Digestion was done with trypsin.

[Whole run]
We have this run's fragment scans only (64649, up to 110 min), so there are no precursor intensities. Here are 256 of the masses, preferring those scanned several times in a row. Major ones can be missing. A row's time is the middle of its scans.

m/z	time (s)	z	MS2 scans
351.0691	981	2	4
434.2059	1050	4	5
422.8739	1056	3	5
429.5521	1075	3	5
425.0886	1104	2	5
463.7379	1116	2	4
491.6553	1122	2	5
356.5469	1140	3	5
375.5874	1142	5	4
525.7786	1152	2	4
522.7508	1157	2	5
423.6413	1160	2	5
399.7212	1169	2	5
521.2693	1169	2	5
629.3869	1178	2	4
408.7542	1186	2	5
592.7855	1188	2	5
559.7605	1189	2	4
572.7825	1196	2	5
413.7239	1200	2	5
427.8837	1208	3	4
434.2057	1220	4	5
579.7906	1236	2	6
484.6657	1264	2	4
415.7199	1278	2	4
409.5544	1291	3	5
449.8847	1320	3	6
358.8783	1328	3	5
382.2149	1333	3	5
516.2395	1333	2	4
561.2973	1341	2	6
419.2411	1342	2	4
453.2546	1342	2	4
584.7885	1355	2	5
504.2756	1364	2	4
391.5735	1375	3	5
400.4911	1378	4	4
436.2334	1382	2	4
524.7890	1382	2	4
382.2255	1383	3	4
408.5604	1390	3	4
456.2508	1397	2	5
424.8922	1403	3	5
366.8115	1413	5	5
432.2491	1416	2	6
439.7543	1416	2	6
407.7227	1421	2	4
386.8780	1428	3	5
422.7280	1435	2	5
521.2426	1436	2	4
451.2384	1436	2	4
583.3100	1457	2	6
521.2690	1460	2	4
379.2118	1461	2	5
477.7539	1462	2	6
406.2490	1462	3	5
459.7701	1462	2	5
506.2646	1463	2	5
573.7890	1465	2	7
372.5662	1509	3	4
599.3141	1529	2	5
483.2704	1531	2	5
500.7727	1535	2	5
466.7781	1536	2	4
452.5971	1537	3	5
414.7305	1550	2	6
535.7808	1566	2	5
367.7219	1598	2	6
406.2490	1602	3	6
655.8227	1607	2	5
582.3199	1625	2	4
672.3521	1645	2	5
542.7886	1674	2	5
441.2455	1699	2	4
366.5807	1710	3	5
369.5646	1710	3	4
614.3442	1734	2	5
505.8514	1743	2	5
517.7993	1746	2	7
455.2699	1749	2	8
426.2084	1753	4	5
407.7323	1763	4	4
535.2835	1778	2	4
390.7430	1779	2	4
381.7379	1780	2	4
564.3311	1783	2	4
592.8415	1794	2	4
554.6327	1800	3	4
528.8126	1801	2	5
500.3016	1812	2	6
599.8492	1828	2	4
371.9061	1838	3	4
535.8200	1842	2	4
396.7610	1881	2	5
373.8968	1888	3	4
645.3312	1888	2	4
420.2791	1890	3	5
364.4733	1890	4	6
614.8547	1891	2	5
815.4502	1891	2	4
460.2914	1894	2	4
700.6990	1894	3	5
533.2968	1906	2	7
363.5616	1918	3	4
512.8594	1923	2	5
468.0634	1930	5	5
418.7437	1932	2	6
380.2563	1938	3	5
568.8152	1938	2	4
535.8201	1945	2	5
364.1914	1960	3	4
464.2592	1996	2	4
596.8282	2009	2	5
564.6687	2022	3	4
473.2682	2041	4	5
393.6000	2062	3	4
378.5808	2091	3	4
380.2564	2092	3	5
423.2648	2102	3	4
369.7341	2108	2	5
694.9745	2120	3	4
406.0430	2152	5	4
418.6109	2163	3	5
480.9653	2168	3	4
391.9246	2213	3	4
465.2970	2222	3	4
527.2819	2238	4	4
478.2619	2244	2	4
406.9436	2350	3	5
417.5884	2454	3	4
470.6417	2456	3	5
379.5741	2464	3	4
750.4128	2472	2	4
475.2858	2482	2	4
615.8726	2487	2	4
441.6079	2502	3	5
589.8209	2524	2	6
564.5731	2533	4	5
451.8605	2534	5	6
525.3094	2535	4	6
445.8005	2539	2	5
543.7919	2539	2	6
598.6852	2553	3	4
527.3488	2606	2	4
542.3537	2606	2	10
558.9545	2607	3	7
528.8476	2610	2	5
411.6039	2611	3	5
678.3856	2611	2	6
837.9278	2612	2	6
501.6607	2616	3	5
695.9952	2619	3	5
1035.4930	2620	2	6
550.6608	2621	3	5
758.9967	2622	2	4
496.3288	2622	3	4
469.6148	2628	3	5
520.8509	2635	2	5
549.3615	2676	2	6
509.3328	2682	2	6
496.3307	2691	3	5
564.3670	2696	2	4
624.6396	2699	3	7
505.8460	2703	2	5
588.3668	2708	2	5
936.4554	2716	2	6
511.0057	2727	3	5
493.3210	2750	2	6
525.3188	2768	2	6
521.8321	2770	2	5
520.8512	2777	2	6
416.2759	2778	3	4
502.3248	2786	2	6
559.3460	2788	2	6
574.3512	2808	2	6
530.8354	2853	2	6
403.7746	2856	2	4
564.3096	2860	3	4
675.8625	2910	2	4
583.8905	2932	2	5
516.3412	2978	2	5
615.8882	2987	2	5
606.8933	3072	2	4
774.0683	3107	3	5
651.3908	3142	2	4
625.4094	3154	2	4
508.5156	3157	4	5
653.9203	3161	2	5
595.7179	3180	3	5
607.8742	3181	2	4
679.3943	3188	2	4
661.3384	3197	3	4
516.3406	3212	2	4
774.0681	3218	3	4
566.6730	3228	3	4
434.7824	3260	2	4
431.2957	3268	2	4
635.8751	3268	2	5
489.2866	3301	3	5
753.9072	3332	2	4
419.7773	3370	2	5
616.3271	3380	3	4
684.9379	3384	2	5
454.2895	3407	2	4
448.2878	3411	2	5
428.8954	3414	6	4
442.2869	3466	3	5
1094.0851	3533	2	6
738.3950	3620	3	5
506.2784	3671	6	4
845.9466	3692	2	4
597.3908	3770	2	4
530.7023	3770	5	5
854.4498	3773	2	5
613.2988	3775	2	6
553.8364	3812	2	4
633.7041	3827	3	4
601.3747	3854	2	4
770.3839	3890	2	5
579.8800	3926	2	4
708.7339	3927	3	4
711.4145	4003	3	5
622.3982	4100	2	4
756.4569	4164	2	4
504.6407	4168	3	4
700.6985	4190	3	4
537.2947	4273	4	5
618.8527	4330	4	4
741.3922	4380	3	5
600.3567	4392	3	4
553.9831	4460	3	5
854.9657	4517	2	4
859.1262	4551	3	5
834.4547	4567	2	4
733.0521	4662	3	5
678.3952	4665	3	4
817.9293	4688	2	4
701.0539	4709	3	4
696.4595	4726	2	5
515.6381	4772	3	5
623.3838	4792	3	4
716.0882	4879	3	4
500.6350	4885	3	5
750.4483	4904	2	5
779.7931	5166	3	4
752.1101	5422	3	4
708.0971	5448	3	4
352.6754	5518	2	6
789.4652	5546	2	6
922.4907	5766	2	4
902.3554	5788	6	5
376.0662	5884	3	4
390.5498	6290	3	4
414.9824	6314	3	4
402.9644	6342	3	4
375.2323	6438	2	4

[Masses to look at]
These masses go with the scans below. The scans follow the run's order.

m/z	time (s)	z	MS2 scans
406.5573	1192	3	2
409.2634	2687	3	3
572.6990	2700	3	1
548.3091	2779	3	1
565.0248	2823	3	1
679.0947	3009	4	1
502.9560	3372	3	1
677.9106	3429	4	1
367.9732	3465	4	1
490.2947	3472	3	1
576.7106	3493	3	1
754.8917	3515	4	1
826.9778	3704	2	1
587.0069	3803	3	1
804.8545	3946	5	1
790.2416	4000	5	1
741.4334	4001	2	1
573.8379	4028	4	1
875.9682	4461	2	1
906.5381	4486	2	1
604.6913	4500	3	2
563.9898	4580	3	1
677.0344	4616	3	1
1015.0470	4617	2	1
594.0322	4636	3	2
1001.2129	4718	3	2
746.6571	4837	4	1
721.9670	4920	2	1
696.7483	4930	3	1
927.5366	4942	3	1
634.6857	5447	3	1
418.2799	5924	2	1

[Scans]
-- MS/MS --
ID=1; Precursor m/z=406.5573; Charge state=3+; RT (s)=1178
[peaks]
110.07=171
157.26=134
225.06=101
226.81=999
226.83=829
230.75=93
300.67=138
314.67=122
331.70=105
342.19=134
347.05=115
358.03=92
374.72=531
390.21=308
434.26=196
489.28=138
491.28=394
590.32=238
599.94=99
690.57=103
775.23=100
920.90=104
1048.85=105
Proposed sequence: [+304.2071]-EGHTVSGAR
Posterior probability: 0.99
Fragment ions:
imm(H) 110.07
b3++ 314.67
y4 390.21
b1 434.26
y5 489.28
b2 491.28
y6 590.32

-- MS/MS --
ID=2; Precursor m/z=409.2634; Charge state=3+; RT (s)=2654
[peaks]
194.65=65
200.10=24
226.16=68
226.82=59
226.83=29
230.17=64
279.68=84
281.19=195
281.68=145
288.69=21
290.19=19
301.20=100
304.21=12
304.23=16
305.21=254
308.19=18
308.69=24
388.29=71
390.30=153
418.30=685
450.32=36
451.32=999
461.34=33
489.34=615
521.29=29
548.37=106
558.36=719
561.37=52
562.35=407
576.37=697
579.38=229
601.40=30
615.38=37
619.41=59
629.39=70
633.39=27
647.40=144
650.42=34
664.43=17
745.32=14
Proposed sequence: none found

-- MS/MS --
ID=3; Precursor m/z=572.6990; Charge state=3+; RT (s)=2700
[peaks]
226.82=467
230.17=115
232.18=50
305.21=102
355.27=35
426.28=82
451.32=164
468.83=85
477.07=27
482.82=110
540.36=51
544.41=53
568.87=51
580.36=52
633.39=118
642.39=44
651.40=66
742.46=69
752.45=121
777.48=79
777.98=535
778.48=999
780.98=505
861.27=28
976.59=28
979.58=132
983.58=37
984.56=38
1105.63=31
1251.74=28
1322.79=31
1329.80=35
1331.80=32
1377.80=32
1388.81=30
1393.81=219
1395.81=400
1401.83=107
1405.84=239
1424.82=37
Proposed sequence: [+304.2071]-K[+304.2071]GGITAEK[+304.2071]
Posterior probability: 0.99
Fragment ions:
cleaved tag 305.21
b3++ 426.28
y1 451.32
b4++ 482.82
b6++ 568.87
y2 580.36
b7++ 633.39
y3 651.40
y4 752.45
y7 979.58

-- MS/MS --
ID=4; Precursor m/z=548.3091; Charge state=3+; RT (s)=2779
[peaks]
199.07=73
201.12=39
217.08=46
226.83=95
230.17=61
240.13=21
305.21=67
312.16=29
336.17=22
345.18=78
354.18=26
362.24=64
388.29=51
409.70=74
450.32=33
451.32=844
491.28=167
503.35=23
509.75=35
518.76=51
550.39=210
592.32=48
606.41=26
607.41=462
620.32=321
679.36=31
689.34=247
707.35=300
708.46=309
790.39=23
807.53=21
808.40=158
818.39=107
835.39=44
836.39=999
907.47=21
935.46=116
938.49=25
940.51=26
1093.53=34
Proposed sequence: [+304.2071]-GQ[+0.9840]ESEVTGVK[+304.2071]
Posterior probability: 0.99
Fragment ions:
internal ES-H2O 199.07
internal VT 201.12
internal ES 217.08
cleaved tag 305.21
b1 362.24
y1 451.32
b2 491.28
y2 550.39
a3 592.32
y3 607.41
b3 620.32
a4 679.36
b4-H2O 689.34
b4 707.35
y4 708.46
y5 807.53
a5 808.40
b5-H2O 818.39
b5 836.39
a6 907.47
b6 935.46
b8 1093.53

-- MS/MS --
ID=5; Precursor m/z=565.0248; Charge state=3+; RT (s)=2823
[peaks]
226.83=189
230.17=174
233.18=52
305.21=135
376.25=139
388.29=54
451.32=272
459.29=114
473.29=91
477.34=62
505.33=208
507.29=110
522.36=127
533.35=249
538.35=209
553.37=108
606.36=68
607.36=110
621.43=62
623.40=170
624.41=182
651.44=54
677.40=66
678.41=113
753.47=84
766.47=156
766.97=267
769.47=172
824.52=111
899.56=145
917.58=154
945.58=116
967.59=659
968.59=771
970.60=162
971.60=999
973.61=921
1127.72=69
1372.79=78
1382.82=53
Proposed sequence: [+304.2071]-RVVTGGAPISK[+304.2071]
Posterior probability: 0.90
Fragment ions:
cleaved tag 305.21
y1 451.32
b7++ 473.29
y2 538.35
y3 651.44
a7 917.58
b7 945.58

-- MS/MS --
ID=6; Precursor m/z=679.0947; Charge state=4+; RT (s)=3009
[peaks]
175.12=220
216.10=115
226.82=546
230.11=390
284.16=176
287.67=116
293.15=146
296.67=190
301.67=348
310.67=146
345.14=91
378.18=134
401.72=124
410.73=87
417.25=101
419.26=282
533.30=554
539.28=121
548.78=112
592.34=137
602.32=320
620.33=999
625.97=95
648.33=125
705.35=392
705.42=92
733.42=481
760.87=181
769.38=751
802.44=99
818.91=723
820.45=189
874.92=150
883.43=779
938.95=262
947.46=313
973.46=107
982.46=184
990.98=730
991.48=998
Proposed sequence: [+304.2071]-NNSLSQEVQNAQHQREELER
Posterior probability: 0.99
Fragment ions:
y1 175.12
internal SQ 216.10
internal SQE 345.14
y3 417.25
b1 419.26
b2 533.30
y8++ 548.78
a3 592.34
b3-H2O 602.32
b3 620.33
y10++ 648.33
y11++ 705.35
a4 705.42
b4 733.42
y12-NH3++ 760.87
y12++ 769.38
b5-H2O 802.44
y13++ 818.91
b5 820.45
y14-NH3++ 874.92
y14++ 883.43
y15-NH3++ 938.95
y15++ 947.46
y16-NH3++ 982.46
y16++ 990.98
y16++ iso1 991.48

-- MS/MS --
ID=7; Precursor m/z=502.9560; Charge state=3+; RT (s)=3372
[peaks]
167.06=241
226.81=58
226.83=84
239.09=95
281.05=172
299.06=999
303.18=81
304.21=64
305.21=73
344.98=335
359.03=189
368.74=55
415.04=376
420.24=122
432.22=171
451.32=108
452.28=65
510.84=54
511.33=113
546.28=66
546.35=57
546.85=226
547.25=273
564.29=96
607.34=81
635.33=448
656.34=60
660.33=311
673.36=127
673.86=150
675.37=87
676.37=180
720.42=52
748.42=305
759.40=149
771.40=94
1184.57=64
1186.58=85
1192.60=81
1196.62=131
Proposed sequence: [+304.2071]-FFGDEK[+304.2071]R
Posterior probability: 0.45
Fragment ions:
y2++ 304.21
cleaved tag 305.21
y3++ 368.74
b1 452.28
b4 771.40

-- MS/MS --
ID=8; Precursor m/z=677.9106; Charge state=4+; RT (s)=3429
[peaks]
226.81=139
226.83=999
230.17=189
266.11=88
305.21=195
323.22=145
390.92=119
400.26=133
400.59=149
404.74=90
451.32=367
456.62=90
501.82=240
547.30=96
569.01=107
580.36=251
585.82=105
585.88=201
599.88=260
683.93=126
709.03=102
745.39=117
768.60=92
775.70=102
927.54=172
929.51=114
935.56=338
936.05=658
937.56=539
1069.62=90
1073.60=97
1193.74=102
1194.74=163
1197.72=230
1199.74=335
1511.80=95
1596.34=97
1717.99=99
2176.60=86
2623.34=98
Proposed sequence: not identified

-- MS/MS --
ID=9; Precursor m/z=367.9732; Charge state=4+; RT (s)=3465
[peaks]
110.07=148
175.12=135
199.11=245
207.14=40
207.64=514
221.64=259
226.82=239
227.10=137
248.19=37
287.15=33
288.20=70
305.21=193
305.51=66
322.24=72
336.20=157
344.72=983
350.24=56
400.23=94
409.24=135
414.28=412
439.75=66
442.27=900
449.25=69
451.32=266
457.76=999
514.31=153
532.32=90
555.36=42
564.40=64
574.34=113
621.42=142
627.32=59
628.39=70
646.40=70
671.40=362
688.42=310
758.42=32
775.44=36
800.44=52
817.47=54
Proposed sequence: [+304.2071]-HLPEPFRIR
Posterior probability: 0.99
Fragment ions:
imm(H) 110.07
y1 175.12
internal PE-CO 199.11
b1++ 221.64
internal PE 227.10
y2 288.20
cleaved tag 305.21
y7+++ 305.51
y5-NH3++ 336.20
y5++ 344.72
y6-H2O++ 400.23
y6++ 409.24
a1 414.28
b5++ 439.75
b1 442.27
y7-NH3++ 449.25
y7++ 457.76
y8++ 514.31
b2 555.36
y4-NH3 574.34
internal PEPFR 627.32
y5-NH3 671.40
y5 688.42
y6-NH3 800.44
y6 817.47

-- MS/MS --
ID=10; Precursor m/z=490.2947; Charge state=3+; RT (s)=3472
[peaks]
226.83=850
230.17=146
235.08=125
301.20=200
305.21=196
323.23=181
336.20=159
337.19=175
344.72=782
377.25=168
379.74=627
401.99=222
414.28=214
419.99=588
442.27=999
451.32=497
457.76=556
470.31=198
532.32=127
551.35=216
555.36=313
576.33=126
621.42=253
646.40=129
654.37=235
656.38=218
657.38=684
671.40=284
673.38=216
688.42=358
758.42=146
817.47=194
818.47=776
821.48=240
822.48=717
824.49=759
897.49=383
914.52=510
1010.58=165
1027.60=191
Same neutral mass as scan 9, in a different charge state and at about the same time. Shared peaks include scan 9's b1, b2, y5, y5++, y6 and y7++.
Proposed sequence: [+304.2071]-HLPEPFRIR
Posterior probability: 0.99
Fragment ions:
cleaved tag 305.21
y5-NH3++ 336.20
y5++ 344.72
a1 414.28
b1 442.27
y7++ 457.76
b2 555.36
y5-NH3 671.40
y5 688.42
y6 817.47
y7-NH3 897.49
y7 914.52
y8-NH3 1010.58
y8 1027.60

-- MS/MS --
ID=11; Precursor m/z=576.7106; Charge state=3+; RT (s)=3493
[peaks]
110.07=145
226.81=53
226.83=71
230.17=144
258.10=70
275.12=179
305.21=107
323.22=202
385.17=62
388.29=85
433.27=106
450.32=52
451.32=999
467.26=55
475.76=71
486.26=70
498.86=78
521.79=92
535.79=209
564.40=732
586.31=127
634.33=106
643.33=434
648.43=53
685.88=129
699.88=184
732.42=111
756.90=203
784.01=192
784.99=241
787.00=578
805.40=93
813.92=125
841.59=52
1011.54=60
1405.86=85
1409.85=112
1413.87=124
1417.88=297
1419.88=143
Proposed sequence: [+304.2071]-QALDK[+304.2071]LK[+304.2071]
Posterior probability: 0.65
Fragment ions:
cleaved tag 305.21
b1 433.27
y1 451.32
y3++ 498.86
y2 564.40
y6++ 648.43
b4 732.42

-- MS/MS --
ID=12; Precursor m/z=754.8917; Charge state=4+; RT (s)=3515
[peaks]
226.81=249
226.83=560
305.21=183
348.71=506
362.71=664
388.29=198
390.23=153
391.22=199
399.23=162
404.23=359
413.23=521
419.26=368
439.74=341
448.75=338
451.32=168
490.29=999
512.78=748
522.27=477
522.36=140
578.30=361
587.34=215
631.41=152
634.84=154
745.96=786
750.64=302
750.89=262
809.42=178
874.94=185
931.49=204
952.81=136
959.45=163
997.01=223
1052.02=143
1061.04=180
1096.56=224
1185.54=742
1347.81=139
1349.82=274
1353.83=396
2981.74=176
Proposed sequence: [+304.2071]-NAPHTAQMLMK[+304.2071]PEWNHPYSR
Posterior probability: 0.99
Fragment ions:
cleaved tag 305.21
b4++ 362.71
b5-H2O++ 404.23
b5++ 413.23
b1 419.26
b6-H2O++ 439.74
b6++ 448.75
b2 490.29
b7++ 512.78
y4 522.27
b8++ 578.30
b3 587.34
b9++ 634.84
parent-NH3++++ 750.64
parent-NH3++++ iso1 750.89
y10++ 809.42
y11++ 874.94
y12++ 931.49
y7 959.45
y13++ 997.01
y14-H2O++ 1052.02
y14++ 1061.04
y15++ 1096.56
y9 1185.54

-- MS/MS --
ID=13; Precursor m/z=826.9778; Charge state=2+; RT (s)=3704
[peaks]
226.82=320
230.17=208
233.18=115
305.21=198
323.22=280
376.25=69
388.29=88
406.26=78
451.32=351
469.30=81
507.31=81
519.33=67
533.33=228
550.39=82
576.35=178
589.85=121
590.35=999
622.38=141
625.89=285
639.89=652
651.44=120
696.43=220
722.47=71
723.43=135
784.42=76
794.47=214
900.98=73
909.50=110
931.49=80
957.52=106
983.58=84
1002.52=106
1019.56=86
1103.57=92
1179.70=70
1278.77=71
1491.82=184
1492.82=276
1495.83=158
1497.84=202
Proposed sequence: [+304.2071]-TTYGGFATVK[+304.2071]
Posterior probability: 0.99
Fragment ions:
cleaved tag 305.21
b1 406.26
y1 451.32
b2 507.31
y2 550.39
y3 651.44
y4 722.47
b5 784.42
b6 931.49
y7 983.58
b7 1002.52
b8 1103.57

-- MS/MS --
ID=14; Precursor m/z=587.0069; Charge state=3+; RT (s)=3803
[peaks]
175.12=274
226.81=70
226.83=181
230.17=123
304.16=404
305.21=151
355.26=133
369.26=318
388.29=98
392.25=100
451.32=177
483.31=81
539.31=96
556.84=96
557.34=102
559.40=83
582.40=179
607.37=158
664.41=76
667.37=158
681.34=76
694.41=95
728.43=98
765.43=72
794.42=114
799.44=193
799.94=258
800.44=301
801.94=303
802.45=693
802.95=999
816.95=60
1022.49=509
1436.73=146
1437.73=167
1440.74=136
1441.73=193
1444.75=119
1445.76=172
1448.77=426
Proposed sequence: [+304.2071]-K[+304.2071]PMFTLEER
Posterior probability: 0.99
Fragment ions:
y1 175.12
y2 304.16
cleaved tag 305.21
b1++ 369.26
b3++ 483.31
b4++ 556.84
b4++ iso1 557.34
b5++ 607.37
b7++ 728.43
y8 1022.49

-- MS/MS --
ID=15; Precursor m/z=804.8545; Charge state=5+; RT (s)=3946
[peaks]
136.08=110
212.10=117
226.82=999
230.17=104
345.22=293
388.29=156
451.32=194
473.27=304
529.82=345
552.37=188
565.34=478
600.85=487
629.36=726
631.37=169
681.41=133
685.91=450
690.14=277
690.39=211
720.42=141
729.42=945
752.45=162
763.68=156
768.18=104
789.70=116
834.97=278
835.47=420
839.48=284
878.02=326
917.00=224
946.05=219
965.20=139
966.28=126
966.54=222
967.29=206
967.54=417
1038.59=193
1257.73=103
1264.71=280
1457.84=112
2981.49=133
Proposed sequence: [+304.2071]-RLDNAALAAGISPNYINAHGK[+304.2071]PQSISAETK[+304.2071]
Posterior probability: 0.99
Fragment ions:
imm(Y) 136.08
internal PN 212.10
b3++ 345.22
y1 451.32
b6++ 473.27
b7++ 529.82
y2 552.37
b8++ 565.34
b9++ 600.85
b10++ 629.36
y3 681.41
b11++ 685.91
b12-H2O++ 720.42
b12++ 729.42
y4 752.45
b14++ 834.97
b14++ iso1 835.47
y5 839.48
y12++ 946.05
y14++ 1038.59
b10 1257.73
y9 1264.71
b12 1457.84

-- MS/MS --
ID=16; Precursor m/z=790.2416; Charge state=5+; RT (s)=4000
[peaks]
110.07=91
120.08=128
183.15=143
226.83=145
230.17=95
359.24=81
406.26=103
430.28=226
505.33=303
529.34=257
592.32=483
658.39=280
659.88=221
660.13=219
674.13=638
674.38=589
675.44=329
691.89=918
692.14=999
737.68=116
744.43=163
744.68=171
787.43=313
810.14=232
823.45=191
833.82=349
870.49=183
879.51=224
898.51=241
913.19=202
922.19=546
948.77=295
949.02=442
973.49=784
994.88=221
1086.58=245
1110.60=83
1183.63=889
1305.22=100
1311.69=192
Proposed sequence: [+304.2071]-TVIGFGSPNK[+304.2071]AGK[+304.2071]EEAHGAPLGEEEVALAR
Posterior probability: 0.99
Fragment ions:
imm(H) 110.07
imm(F) 120.08
y3 359.24
b1 406.26
y4 430.28
b2 505.33
y5 529.34
y11++ 592.32
y6 658.39
b4 675.44
y7 787.43
b15+++ 810.14
b16+++ 833.82
b18+++ 898.51
b19+++ 922.19
y9 973.49
y10 1086.58
y27+++ 1110.60
y11 1183.63
y13 1311.69

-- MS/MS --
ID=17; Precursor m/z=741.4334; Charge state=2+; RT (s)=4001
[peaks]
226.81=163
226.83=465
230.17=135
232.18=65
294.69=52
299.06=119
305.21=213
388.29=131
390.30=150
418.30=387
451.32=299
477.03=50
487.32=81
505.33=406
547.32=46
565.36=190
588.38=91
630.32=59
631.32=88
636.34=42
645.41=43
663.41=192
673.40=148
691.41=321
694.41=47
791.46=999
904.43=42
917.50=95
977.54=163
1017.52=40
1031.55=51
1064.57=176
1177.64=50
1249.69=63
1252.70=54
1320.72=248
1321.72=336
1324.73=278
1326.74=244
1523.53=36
Proposed sequence: [+304.2071]-LSWPENK[+304.2071]
Posterior probability: 0.99
Fragment ions:
cleaved tag 305.21
a1 390.30
b1 418.30
y1 451.32
b2-H2O 487.32
b2 505.33
y2 565.36
a3 663.41
b3-H2O 673.40
b3 691.41
y3 694.41
y4 791.46
b5 917.50
y5 977.54
b6 1031.55
y6 1064.57

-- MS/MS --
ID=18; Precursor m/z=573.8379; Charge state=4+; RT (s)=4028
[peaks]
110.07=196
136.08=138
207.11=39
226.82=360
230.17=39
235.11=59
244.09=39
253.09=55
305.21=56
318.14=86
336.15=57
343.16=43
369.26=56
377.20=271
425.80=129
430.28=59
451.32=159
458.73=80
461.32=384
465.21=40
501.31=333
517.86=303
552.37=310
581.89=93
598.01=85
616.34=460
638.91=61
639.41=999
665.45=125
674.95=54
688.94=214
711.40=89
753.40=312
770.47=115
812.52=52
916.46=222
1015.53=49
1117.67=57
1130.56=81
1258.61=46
Proposed sequence: [+304.2071]-K[+304.2071]LAIQDVYHDAVGVR
Posterior probability: 0.99
Fragment ions:
imm(H) 110.07
imm(Y) 136.08
internal QD 244.09
internal HD 253.09
cleaved tag 305.21
internal QDV 343.16
b1++ 369.26
y7++ 377.20
b2++ 425.80
y4 430.28
y8++ 458.73
b3++ 461.32
y5 501.31
b4++ 517.86
b5++ 581.89
b10+++ 598.01
y6 616.34
b6++ 639.41
b7++ 688.94
y7 753.40
b8++ 770.47
y8 916.46
y9 1015.53
y10 1130.56
y11 1258.61

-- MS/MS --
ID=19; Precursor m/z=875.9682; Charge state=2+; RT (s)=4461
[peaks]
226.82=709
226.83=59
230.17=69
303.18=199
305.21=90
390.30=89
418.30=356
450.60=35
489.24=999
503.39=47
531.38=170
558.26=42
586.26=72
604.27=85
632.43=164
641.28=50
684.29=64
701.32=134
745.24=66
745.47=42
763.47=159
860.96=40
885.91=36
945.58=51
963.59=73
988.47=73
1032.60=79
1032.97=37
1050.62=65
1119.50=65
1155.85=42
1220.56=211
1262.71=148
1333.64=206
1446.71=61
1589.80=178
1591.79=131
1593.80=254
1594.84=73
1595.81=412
Proposed sequence: [+304.2071]-LITMISSPN[+0.9840]GEQR
Posterior probability: 0.70
Alternative assignments: [+304.2071]-LITMLSSPN[+0.9840]GEQR (0.25)
Fragment ions for the first candidate:
y2 303.18
cleaved tag 305.21
a1 390.30
b1 418.30
y4 489.24
a2 503.39
b2 531.38
y5-H2O 586.26
y5 604.27
b3 632.43
y6-NH3 684.29
y6 701.32
b4-H2O 745.47
b4 763.47
b6-H2O 945.58
b6 963.59
y9 988.47
b7-H2O 1032.60
b7 1050.62
y10 1119.50
y11 1220.56
b9 1262.71
y12 1333.64

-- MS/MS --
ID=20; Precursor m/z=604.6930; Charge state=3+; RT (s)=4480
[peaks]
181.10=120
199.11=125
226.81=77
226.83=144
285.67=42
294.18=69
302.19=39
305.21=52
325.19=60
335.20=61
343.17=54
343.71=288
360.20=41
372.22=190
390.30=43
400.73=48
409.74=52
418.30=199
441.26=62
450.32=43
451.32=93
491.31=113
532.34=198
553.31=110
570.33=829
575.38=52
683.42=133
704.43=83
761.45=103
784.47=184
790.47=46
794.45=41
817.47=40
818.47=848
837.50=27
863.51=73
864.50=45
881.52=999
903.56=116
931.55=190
Proposed sequence: [+304.2071]-INATGGLPTIPINAR
Posterior probability: 0.99
Fragment ions:
internal PT-H2O 181.10
internal PT 199.11
y5++ 285.67
cleaved tag 305.21
internal PIN 325.19
y3-NH3 343.17
y3 360.20
a1 390.30
b1 418.30
y8++ 441.26
b2 532.34
y5-NH3 553.31
y5 570.33
a3 575.38
y6 683.42
b4 704.43
b5 761.45
y7 784.47
a6 790.47
b6 818.47
y8-H2O 863.51
y8-NH3 864.50
y8 881.52
a7 903.56
b7 931.55

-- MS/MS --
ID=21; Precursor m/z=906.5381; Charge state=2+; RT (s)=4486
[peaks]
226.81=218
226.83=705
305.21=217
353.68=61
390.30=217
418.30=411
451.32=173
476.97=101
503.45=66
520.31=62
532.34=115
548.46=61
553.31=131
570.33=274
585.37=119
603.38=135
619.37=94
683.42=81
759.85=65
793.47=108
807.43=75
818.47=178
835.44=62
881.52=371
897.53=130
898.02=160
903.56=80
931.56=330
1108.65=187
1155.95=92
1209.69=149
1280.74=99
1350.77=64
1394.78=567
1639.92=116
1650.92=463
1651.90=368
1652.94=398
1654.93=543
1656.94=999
Same neutral mass as scan 20, at another charge and at about the same time. Shared peaks include that scan's b1, b2, b6, b7, y5, y6 and y8.
Proposed sequence: [+304.2071]-INATGGLPTIPINAR
Posterior probability: 0.99
Fragment ions:
cleaved tag 305.21
a1 390.30
b1 418.30
b2 532.34
y5-NH3 553.31
y5 570.33
b3-H2O 585.37
b3 603.38
y6 683.42
b6 818.47
y8 881.52
parent-H2O++ 897.53
parent-NH3++ 898.02
a7 903.56
b7 931.56
y11 1108.65
y12 1209.69
y13 1280.74
y14 1394.78

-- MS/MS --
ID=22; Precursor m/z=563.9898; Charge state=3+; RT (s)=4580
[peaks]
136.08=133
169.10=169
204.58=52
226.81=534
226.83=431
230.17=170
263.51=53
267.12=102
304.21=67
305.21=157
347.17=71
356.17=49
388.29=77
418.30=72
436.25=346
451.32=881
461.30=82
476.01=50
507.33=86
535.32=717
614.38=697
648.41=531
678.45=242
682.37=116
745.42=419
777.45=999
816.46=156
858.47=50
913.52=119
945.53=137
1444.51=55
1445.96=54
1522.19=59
Proposed sequence: [+304.2071]-MVLEPAMYK[+304.2071]
Posterior probability: 0.99
Fragment ions:
imm(Y) 136.08
internal PA 169.10
cleaved tag 305.21
b1 436.25
y1 451.32
a2 507.33
b2 535.32
y2 614.38
b3 648.41
y3 745.42
b4 777.45
y4 816.46
y5 913.52
b6 945.53

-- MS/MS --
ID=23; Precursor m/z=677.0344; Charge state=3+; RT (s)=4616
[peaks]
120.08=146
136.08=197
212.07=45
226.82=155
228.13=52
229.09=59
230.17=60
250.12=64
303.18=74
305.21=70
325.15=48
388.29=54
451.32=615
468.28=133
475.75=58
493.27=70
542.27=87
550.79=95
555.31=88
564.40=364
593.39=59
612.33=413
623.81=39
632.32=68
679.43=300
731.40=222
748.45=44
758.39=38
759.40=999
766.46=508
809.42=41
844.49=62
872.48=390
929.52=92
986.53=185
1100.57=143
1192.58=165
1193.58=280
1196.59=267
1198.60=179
Proposed sequence: [+304.2071]-YSGFLNNYSDLK[+304.2071]
Posterior probability: 0.99
Fragment ions:
imm(F) 120.08
imm(Y) 136.08
internal LN 228.13
internal NN 229.09
cleaved tag 305.21
y1 451.32
b1 468.28
b2 555.31
y2 564.40
b3 612.33
y3 679.43
a4 731.40
y4-H2O 748.45
b4 759.40
y4 766.46
a5 844.49
b5 872.48
y5 929.52
b6 986.53
b7 1100.57

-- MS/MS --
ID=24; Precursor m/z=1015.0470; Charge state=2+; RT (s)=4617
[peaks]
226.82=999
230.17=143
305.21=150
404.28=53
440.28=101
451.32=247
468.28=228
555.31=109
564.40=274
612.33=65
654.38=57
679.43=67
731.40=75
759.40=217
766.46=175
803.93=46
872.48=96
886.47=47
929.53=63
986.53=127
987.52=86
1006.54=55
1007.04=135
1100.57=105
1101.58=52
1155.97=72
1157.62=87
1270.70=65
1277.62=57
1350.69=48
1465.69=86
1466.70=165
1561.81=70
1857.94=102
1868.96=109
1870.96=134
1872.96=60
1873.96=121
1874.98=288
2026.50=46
The same neutral mass as scan 23, at another charge and at about the same time. The peaks in common include scan 23's b5, b6, b7, y1, y2, y3, y4 and y5.
Proposed sequence: [+304.2071]-YSGFLNNYSDLK[+304.2071]
Posterior probability: 0.99
Fragment ions:
cleaved tag 305.21
a1 440.28
y1 451.32
b1 468.28
b2 555.31
y2 564.40
b3 612.33
y3 679.43
a4 731.40
b4 759.40
y4 766.46
b5 872.48
y5 929.53
b6 986.53
parent-NH3++ 1006.54
b7 1100.57
y7 1157.62
y8 1270.70
b10 1465.69
y11 1561.81

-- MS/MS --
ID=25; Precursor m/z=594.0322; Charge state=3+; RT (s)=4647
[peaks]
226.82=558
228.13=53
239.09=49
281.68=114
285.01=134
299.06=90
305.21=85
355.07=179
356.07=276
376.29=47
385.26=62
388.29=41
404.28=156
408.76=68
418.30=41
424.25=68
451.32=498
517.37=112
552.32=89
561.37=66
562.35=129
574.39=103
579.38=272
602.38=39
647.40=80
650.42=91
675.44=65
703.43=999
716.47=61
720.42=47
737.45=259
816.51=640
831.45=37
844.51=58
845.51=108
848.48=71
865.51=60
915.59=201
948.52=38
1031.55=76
Proposed sequence: [+304.2071]-VLGEIVQSAQK[+304.2071]
Posterior probability: 0.99
Fragment ions:
internal VQ 228.13
y2-NH3++ 281.68
cleaved tag 305.21
a1 376.29
b1 404.28
y5-H2O++ 424.25
y1 451.32
b2 517.37
y2-H2O 561.37
y2-NH3 562.35
b3 574.39
y2 579.38
y3 650.42
a4 675.44
b4 703.43
y4-NH3 720.42
y4 737.45
b5 816.51
y5-NH3 848.48
y5 865.51
b6 915.59

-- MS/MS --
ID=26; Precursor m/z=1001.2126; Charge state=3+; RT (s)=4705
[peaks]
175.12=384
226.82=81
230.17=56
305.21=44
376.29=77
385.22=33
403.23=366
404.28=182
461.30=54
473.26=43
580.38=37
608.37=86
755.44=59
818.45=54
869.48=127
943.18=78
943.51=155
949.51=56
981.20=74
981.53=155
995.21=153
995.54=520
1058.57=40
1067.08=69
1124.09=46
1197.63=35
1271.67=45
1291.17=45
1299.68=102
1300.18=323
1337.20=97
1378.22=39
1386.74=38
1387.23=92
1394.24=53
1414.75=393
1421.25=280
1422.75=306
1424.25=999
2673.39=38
Proposed sequence: [+304.2071]-VGFFNPIASEK[+304.2071]EEGTRLDLDR
Posterior probability: 0.90
Fragment ions:
y1 175.12
cleaved tag 305.21
a1 376.29
y3-H2O 385.22
y3 403.23
b1 404.28
b2 461.30
y8++ 473.26
a3 580.38
b3 608.37
b4 755.44
y11++ 818.45
b5 869.48
b6-NH3 949.51
parent-H2O+++ 995.21
parent-NH3+++ 995.54
y16-NH3++ 1058.57
y16++ 1067.08
y17++ 1124.09
y18++ 1197.63
y20-NH3++ 1291.17
y20++ 1299.68

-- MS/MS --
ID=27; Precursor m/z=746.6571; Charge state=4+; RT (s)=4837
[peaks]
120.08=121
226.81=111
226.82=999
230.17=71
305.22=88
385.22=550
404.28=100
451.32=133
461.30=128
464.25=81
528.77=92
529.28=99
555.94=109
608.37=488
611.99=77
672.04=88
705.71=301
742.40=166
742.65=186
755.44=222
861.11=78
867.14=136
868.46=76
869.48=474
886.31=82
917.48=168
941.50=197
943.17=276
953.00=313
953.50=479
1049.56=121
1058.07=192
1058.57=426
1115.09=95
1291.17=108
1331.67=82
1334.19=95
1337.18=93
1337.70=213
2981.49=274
Compared with scan 26, this peptide measures about 18.02 Da lighter. Recurring here: that scan's b1, b2, b3, b4 and b5. Shifted by that mass, divided by the ion's charge: that scan's y3 to 385.22, y8++ to 464.25, y16++ to 1058.07, y17++ to 1115.09.
Proposed sequence: [+304.2071]-VGFFNPIASEK[+304.2071]EEGTRLDLD[-18.0106]R
Posterior probability: 0.85
Fragment ions:
imm(F) 120.08
cleaved tag 305.22
y3 385.22
b1 404.28
b2 461.30
y8++ 464.25
y9++ 528.77
y9++ iso1 529.28
b3 608.37
y13+++ 611.99
y16+++ 705.71
parent-NH3++++ 742.40
parent-NH3++++ iso1 742.65
b4 755.44
b18+++ 867.14
b5 869.48
y13++ 917.48
y14++ 953.00
y14++ iso1 953.50
y16-NH3++ 1049.56
y16++ 1058.07
y16++ iso1 1058.57
y17++ 1115.09

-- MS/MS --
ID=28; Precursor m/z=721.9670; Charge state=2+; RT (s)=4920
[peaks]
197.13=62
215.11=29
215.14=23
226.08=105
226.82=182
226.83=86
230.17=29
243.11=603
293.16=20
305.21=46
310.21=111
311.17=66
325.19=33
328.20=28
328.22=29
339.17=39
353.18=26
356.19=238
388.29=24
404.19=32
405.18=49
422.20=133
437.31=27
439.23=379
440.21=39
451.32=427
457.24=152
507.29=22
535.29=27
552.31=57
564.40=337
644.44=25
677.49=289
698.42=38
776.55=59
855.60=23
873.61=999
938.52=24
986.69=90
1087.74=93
Proposed sequence: NQITLPVILK[+304.2071]
Posterior probability: 0.99
Fragment ions:
internal PV 197.13
a2 215.11
internal IT 215.14
b2-NH3 226.08
b2 243.11
cleaved tag 305.21
internal LPV 310.21
a3 328.20
internal ITL 328.22
b3-NH3 339.17
b3 356.19
y5++ 437.31
b4-H2O 439.23
b4-NH3 440.21
y1 451.32
b4 457.24
b5-H2O 552.31
y2 564.40
y3 677.49
y4 776.55
y5 873.61
y6 986.69
y7 1087.74

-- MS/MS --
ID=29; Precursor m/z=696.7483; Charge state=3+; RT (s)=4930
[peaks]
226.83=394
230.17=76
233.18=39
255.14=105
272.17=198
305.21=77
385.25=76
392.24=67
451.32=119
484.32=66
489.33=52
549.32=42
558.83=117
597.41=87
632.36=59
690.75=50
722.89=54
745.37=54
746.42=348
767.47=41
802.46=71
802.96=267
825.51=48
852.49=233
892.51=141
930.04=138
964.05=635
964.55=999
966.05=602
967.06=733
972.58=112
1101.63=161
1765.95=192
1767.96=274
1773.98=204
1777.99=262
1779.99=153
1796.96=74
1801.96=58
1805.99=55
Proposed sequence: [+304.2071]-SYK[+304.2071]EFEVLVIPR
Posterior probability: 0.99
Fragment ions:
y2-NH3 255.14
y2 272.17
cleaved tag 305.21
y3 385.25
b1 392.24
y4 484.32
b4++ 558.83
y5 597.41
b5++ 632.36
parent-H2O+++ 690.75
b7++ 746.42
y10++ 767.47
b8++ 802.96
y7 825.51
b9++ 852.49
y8 972.58
y9 1101.63

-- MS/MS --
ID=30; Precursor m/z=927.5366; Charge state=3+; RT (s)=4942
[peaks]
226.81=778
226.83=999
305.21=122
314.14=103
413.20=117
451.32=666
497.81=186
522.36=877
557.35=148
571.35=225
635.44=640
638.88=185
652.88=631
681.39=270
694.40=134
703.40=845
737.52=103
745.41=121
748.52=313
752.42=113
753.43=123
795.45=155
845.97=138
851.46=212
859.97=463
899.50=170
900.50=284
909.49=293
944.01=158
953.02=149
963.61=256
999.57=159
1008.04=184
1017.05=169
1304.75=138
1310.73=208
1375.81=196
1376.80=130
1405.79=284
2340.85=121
Proposed sequence: [+304.2071]-K[+304.2071]AGEFYTPSEVSQLLAK[+304.2071]
Posterior probability: 0.99
Fragment ions:
cleaved tag 305.21
internal PSE 314.14
internal PSEV 413.20
y1 451.32
b4++ 497.81
y2 522.36
b5++ 571.35
y3 635.44
b6++ 652.88
b7-H2O++ 694.40
b7++ 703.40
b1 737.52
y4 748.52
b9++ 795.45
b10-NH3++ 851.46
b10++ 859.97
b11-H2O++ 900.50
b11++ 909.49
b12-H2O++ 944.01
b12++ 953.02
y6 963.61
b13-H2O++ 1008.04
b13++ 1017.05
b6 1304.75
y10 1375.81
b7 1405.79

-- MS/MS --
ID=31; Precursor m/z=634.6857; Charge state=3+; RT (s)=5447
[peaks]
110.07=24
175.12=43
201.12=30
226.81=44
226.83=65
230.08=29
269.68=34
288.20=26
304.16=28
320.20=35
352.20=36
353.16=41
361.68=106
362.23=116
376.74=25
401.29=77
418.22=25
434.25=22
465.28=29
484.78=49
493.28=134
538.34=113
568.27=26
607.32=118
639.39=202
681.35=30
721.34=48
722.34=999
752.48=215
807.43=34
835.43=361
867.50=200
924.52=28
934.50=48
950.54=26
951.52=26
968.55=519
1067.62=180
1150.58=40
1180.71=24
Proposed sequence: [+304.2071]-GMNDLVTDITHLIR
Posterior probability: 0.99
Fragment ions:
imm(H) 110.07
y1 175.12
internal VT 201.12
internal ND 230.08
y4++ 269.68
y2 288.20
y5++ 320.20
internal ITH 352.20
b1 362.23
y6++ 376.74
y3 401.29
y7++ 434.25
a2 465.28
y8++ 484.78
b2 493.28
y4 538.34
b3 607.32
y5 639.39
b4 722.34
y6 752.48
a5 807.43
b5 835.43
y7 867.50
b6 934.50
y8-H2O 950.54
y8-NH3 951.52
y8 968.55
y9 1067.62
b8 1150.58
y10 1180.71

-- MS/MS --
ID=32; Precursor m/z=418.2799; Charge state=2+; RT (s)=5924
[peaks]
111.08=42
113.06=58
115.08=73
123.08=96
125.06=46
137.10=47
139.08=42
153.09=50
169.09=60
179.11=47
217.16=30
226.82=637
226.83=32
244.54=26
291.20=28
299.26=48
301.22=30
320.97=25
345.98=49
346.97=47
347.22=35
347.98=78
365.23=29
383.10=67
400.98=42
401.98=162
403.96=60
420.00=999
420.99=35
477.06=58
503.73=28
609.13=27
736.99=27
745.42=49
Proposed sequence: none found

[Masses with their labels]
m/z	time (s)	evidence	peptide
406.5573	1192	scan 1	[+304.2071]-EGHTVSGAR
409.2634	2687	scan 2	not assigned
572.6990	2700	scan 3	[+304.2071]-K[+304.2071]GGITAEK[+304.2071]
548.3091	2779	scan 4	[+304.2071]-GQ[+0.9840]ESEVTGVK[+304.2071]
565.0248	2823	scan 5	[+304.2071]-RVVTGGAPISK[+304.2071]
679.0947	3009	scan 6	[+304.2071]-NNSLSQEVQNAQHQREELER
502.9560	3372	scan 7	[+304.2071]-FFGDEK[+304.2071]R (only a guess)
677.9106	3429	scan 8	not assigned
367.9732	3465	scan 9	[+304.2071]-HLPEPFRIR
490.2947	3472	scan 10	[+304.2071]-HLPEPFRIR
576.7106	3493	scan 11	[+304.2071]-QALDK[+304.2071]LK[+304.2071] (uncertain)
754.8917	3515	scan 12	[+304.2071]-NAPHTAQMLMK[+304.2071]PEWNHPYSR
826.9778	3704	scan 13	[+304.2071]-TTYGGFATVK[+304.2071]
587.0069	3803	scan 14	[+304.2071]-K[+304.2071]PMFTLEER
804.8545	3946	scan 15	[+304.2071]-RLDNAALAAGISPNYINAHGK[+304.2071]PQSISAETK[+304.2071]
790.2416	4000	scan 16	[+304.2071]-TVIGFGSPNK[+304.2071]AGK[+304.2071]EEAHGAPLGEEEVALAR
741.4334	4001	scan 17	[+304.2071]-LSWPENK[+304.2071]
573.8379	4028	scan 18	[+304.2071]-K[+304.2071]LAIQDVYHDAVGVR
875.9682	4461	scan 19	[+304.2071]-LITMISSPN[+0.9840]GEQR (I or L uncertain)
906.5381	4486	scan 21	[+304.2071]-INATGGLPTIPINAR
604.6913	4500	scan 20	[+304.2071]-INATGGLPTIPINAR
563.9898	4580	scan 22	[+304.2071]-MVLEPAMYK[+304.2071]
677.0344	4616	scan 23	[+304.2071]-YSGFLNNYSDLK[+304.2071]
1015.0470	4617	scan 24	[+304.2071]-YSGFLNNYSDLK[+304.2071]
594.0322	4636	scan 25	[+304.2071]-VLGEIVQSAQK[+304.2071]
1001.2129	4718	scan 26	[+304.2071]-VGFFNPIASEK[+304.2071]EEGTRLDLDR
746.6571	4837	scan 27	[+304.2071]-VGFFNPIASEK[+304.2071]EEGTRLDLD[-18.0106]R
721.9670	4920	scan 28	NQITLPVILK[+304.2071]
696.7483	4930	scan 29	[+304.2071]-SYK[+304.2071]EFEVLVIPR
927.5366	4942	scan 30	[+304.2071]-K[+304.2071]AGEFYTPSEVSQLLAK[+304.2071]
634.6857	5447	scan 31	[+304.2071]-GMNDLVTDITHLIR
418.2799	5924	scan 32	not assigned